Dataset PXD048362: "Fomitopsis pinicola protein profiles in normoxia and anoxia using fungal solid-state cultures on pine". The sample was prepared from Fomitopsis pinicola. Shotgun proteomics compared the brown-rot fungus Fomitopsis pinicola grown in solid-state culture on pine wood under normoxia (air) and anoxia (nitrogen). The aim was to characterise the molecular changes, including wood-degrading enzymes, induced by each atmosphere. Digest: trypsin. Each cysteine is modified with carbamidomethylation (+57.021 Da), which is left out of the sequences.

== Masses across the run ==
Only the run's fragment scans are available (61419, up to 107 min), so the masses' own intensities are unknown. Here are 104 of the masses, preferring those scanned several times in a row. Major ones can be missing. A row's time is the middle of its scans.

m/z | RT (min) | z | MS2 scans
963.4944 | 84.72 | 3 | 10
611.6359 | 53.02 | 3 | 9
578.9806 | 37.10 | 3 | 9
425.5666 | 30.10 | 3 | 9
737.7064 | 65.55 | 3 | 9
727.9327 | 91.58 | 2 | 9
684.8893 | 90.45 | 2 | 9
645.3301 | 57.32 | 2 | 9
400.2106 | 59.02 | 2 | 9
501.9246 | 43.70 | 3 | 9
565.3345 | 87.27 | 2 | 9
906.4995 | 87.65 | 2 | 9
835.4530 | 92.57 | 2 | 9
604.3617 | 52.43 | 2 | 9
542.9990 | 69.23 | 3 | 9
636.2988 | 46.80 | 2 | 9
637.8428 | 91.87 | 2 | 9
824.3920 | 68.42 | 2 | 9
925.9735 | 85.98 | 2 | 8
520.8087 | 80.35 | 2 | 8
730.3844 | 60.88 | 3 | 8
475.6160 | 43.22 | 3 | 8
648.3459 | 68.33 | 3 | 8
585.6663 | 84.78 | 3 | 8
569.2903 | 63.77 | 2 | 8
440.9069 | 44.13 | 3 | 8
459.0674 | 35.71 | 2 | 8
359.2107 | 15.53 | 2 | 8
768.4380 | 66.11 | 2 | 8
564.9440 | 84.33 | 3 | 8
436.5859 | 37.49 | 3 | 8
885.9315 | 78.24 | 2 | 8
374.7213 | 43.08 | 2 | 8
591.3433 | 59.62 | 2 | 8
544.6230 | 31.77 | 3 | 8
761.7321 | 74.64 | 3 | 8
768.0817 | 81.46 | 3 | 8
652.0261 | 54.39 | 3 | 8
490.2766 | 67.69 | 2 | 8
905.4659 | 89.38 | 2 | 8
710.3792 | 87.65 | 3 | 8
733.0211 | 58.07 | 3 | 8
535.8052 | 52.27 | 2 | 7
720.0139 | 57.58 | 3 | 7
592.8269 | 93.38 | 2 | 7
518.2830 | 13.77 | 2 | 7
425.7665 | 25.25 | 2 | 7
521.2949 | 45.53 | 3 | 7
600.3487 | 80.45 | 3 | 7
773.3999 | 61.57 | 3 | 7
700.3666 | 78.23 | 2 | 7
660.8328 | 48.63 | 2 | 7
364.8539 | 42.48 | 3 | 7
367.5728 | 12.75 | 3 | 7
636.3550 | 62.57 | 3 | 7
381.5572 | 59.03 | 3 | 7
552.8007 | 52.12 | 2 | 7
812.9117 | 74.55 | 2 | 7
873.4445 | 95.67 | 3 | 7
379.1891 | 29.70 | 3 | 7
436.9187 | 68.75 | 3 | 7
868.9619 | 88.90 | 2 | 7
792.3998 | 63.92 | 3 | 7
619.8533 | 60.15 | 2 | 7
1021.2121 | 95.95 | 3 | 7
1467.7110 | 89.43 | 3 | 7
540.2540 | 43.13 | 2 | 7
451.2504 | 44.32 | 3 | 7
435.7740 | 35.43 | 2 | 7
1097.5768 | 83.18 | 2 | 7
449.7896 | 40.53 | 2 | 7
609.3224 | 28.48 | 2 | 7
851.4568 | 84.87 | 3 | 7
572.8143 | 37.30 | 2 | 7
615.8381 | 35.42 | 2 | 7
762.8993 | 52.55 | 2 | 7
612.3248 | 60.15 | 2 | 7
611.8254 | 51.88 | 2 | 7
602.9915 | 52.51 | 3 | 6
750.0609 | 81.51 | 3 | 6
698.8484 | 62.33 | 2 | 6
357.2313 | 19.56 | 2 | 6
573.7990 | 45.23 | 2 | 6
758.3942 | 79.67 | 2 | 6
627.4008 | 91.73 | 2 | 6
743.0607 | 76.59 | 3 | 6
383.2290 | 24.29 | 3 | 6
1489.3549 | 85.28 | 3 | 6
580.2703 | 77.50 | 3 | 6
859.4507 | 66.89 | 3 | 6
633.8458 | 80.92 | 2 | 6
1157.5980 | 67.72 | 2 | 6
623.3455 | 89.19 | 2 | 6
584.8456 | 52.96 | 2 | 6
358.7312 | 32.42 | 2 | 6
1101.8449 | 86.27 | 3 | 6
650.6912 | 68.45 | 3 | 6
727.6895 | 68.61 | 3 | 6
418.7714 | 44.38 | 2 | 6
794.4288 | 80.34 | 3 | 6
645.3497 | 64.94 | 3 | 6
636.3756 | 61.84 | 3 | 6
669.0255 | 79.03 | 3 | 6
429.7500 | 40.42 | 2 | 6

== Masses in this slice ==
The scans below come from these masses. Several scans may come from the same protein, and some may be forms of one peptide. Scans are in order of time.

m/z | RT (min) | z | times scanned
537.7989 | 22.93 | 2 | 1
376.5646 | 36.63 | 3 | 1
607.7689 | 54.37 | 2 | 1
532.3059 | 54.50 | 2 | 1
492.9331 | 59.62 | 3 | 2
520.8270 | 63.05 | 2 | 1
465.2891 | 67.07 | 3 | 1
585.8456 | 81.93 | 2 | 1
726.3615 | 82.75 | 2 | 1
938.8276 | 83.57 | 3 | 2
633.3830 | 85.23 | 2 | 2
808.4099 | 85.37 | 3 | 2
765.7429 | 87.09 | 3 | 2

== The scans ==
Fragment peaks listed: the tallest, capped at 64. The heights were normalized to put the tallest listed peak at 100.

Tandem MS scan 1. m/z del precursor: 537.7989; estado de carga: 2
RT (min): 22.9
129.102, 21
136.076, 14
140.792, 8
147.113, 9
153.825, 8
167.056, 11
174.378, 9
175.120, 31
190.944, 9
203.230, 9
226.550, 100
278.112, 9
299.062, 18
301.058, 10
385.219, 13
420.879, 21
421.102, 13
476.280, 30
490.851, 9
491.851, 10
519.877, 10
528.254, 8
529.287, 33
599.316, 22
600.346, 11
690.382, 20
Putative peptide: RLDVDVTTR (prob. 90%)
Peaks accounted for:
y1+ 175.12
b3+ 385.22
y4+ 476.28
precursor-NH3++ 529.29
b5+ 599.32
y6+ 690.38

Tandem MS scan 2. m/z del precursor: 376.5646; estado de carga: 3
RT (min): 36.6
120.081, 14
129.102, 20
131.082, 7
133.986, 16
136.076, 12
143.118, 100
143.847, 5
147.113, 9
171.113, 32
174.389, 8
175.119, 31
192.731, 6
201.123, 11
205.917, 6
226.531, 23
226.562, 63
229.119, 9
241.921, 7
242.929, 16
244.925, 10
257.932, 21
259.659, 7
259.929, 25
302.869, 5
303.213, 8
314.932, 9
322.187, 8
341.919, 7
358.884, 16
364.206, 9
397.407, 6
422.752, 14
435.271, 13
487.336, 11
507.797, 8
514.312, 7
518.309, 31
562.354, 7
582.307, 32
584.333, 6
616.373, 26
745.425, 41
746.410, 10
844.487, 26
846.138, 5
Putative peptide: IGIVEEAIKR (prob. 99%)
Peaks accounted for:
a2+ 143.12
b2+ 171.11
y1+ 175.12
internal-VE-CO 201.12
internal-VE 229.12
y2+ 303.21
y6-H2O++ 364.21
y7++ 422.75
y4+ 487.34
y9++ 507.80
y5+ 616.37
y6+ 745.43
y7+ 844.49

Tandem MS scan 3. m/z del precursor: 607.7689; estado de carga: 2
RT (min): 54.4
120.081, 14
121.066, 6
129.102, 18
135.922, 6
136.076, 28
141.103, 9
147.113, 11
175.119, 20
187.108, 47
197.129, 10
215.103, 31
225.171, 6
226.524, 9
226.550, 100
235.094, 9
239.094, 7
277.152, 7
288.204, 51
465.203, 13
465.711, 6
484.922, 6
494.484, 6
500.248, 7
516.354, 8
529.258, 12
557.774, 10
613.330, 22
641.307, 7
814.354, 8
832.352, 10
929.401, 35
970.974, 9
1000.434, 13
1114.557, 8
Putative peptide: DVEAQHGDSEK (prob. 30%)
Peaks accounted for:
y1-H2O+ 129.10
y1+ 147.11
a2+ 187.11
b2+ 215.10
y9+ 1000.43

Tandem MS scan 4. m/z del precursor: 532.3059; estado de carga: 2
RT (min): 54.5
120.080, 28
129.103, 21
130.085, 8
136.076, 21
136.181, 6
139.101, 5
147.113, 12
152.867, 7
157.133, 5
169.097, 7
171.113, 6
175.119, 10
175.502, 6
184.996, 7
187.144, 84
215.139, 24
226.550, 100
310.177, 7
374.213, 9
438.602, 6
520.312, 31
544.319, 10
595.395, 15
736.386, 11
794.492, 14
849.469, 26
Putative peptide: TIITDPLYK (prob. 99%)
Peaks accounted for:
y1-H2O+ 129.10
y1-NH3+ 130.09
immonium Y 136.08
y1+ 147.11
a2+ 187.14
b2+ 215.14
y2+ 310.18
y4+ 520.31
y6+ 736.39
y7+ 849.47

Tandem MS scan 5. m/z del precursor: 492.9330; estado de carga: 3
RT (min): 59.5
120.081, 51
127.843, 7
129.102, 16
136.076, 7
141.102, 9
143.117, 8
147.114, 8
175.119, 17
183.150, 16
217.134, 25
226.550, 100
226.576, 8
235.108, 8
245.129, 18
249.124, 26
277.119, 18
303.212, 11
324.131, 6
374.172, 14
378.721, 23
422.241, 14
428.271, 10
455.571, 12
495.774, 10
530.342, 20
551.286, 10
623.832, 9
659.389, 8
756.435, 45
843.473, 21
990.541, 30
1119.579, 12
Putative peptide: unassigned

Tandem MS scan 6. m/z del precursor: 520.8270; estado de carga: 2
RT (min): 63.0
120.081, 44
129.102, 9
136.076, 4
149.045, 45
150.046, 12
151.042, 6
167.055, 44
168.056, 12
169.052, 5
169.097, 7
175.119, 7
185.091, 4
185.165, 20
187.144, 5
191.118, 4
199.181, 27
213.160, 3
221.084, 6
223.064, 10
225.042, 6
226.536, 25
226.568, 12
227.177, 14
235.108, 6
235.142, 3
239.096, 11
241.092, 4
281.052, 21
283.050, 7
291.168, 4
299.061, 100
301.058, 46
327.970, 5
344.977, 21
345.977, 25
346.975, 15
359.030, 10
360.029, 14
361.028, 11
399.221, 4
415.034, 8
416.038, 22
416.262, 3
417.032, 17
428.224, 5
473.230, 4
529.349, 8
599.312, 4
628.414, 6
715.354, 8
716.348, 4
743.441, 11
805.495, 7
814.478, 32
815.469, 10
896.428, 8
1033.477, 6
Putative peptide: LLADVIVAAR (prob. 90%)
Peaks accounted for:
y1+ 175.12
a2+ 199.18
b2+ 227.18
y4+ 416.26
y5+ 529.35
y6+ 628.41
y7+ 743.44
y8+ 814.48

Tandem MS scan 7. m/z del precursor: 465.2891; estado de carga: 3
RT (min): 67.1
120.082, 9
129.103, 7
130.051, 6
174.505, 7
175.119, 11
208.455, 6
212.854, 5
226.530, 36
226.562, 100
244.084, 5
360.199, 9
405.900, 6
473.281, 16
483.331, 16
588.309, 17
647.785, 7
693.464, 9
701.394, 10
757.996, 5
Putative peptide: KAAVIPLLDLGQR (prob. 99%)
Peaks accounted for:
y1+ 175.12
y3+ 360.20
y4+ 473.28
b5+ 483.33
y5+ 588.31
b7+ 693.46
y6+ 701.39

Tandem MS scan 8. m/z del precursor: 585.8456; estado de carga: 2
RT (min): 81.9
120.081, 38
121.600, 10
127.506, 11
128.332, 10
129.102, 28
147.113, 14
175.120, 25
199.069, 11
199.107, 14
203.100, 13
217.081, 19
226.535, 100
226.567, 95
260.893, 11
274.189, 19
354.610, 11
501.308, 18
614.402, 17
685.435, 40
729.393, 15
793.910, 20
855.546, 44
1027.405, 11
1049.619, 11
Putative peptide: DTVGLALALAAR (prob. 99%)
Peaks accounted for:
y1+ 175.12
b2-H2O+ 199.07
b2+ 217.08
y5+ 501.31
y6+ 614.40
y7+ 685.44
y9+ 855.55

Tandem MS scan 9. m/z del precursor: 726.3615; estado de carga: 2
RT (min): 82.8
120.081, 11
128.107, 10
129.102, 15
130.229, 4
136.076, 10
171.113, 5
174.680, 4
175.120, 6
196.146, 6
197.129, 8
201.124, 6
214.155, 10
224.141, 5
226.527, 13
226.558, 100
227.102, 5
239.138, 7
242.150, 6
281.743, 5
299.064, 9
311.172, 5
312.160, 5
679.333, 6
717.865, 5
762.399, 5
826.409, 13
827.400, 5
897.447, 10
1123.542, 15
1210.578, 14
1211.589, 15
Putative peptide: QLSPEAFEEVFR (prob. 99%)
Peaks accounted for:
immonium F 120.08
y1+ 175.12
a2+ 214.16
b2-H2O+ 224.14
b2+ 242.15
b3-H2O+ 311.17
y6+ 826.41
y7+ 897.45
y9+ 1123.54
y10+ 1210.58
y10+ M+1 1211.59

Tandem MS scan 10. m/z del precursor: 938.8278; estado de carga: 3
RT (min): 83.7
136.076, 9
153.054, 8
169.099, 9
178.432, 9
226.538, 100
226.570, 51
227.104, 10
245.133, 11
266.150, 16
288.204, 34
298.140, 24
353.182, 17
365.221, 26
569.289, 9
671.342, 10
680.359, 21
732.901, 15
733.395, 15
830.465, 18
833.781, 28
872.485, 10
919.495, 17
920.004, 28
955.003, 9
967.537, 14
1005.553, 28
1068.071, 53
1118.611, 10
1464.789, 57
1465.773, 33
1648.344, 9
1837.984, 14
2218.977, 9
Putative peptide: EVSPPAVPEAPLYPASELHGIVGTDLR (prob. 90%)
Peaks accounted for:
immonium Y 136.08
internal-PPA 266.15
y2+ 288.20
b3-H2O+ 298.14
internal-SPPA 353.18
internal-PPAV 365.22
internal-PEAPLY 671.34
b7+ 680.36
y14++ 732.90
y8+ 830.47
y24+++ 833.78
y17++ 919.50
y17++ M+1 920.00
y18++ 955.00
y9+ 967.54
y20++ 1068.07
y14+ 1464.79
y17+ 1837.98

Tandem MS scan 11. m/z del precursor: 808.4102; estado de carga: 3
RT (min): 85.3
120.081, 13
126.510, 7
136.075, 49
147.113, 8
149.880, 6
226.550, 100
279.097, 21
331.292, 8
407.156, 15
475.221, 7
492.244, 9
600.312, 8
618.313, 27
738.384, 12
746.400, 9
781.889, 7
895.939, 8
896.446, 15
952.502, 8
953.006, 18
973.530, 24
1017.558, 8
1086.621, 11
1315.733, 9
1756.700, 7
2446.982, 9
Putative peptide: GAYDILDTVCTQLGGIKPGDTTK (prob. 90%)
Peaks accounted for:
immonium Y 136.08
y1+ 147.11
internal-YD 279.10
b4+ 407.16
y6+ 618.31
y14++ 738.38
y7+ 746.40
y17++ 895.94
y17++ M+1 896.45
y18++ 952.50
y18++ M+1 953.01
y10+ 973.53
y11+ 1086.62
y13+ 1315.73

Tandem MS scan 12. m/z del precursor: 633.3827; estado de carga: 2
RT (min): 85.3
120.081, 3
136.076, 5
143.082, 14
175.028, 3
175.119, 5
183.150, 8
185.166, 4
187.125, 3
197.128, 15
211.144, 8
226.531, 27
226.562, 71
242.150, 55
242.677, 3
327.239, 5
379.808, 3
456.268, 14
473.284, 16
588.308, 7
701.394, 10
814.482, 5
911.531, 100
Against scan 7, this peptide measures about 128.09 Da lighter. Shared peaks include that scan's y1+, y4+, y5+ and y6+.
Putative peptide: AAVIPLLDLGQR (prob. 99%)
Peaks accounted for:
b2+ 143.08
y1+ 175.12
internal-IP-CO 183.15
internal-IP 211.14
b3+ 242.15
y8++ 456.27
y4+ 473.28
y5+ 588.31
y6+ 701.39
y7+ 814.48
y8+ 911.53

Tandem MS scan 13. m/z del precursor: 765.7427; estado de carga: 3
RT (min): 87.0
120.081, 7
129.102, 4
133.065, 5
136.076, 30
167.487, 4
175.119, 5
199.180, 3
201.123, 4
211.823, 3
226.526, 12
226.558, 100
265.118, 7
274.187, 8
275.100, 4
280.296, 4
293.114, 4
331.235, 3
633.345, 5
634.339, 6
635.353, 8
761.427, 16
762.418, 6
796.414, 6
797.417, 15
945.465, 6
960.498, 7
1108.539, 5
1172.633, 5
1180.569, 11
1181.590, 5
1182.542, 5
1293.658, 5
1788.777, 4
Putative peptide: unknown

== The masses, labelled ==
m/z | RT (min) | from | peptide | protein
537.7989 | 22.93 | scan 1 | RLDVDVTTR | Formin binding protein (S8DTJ1)
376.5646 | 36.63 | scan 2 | IGIVEEAIKR | Formin binding protein (S8DTJ1)
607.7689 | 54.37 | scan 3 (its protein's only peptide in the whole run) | DVEAQHGDSEK (only a guess) | Dystroglycan-type cadherin-like domain-containing protein (A0A165MTG9), if the peptide is right (rests on one peptide)
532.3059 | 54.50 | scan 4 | TIITDPLYK | Formin binding protein (S8DTJ1)
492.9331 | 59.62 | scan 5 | unknown | -
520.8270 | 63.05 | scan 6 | LLADVIVAAR | MMS19 nucleotide excision repair protein (S8EEL9)
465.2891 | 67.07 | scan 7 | KAAVIPLLDLGQR | Uncharacterized protein (S8FLQ6)
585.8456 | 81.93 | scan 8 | DTVGLALALAAR | methylcrotonoyl-CoA carboxylase (S8ECY5)
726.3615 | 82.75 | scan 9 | QLSPEAFEEVFR | Formin binding protein (S8DTJ1)
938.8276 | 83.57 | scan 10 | EVSPPAVPEAPLYPASELHGIVGTDLR | methylcrotonoyl-CoA carboxylase (S8ECY5)
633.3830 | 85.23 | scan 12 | AAVIPLLDLGQR | Uncharacterized protein (S8FLQ6)
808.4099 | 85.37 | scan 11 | GAYDILDTVCTQLGGIKPGDTTK | Uncharacterized protein (S8FLQ6)
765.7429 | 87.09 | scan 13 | unknown | -

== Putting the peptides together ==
- Scans 1, 2, 4 and 9: 4 peptides of Formin binding protein (FOMPIDRAFT_1169587, S8DTJ1, Fomitopsis schrenkii). These scans cover residues 199-207, 319-327, 454-463 and 514-525 of its 810 residues.
- Scans 7, 11 and 12: 3 peptides of Uncharacterized protein (FOMPIDRAFT_1124884, S8FLQ6, Fomitopsis schrenkii). These scans cover residues 69-81 and 138-160 of its 245 residues.
- Scans 8 and 10: 2 peptides of methylcrotonoyl-CoA carboxylase (FOMPIDRAFT_1117366, S8ECY5, Fomitopsis schrenkii). These scans cover residues 303-329 and 528-539 of its 566 residues.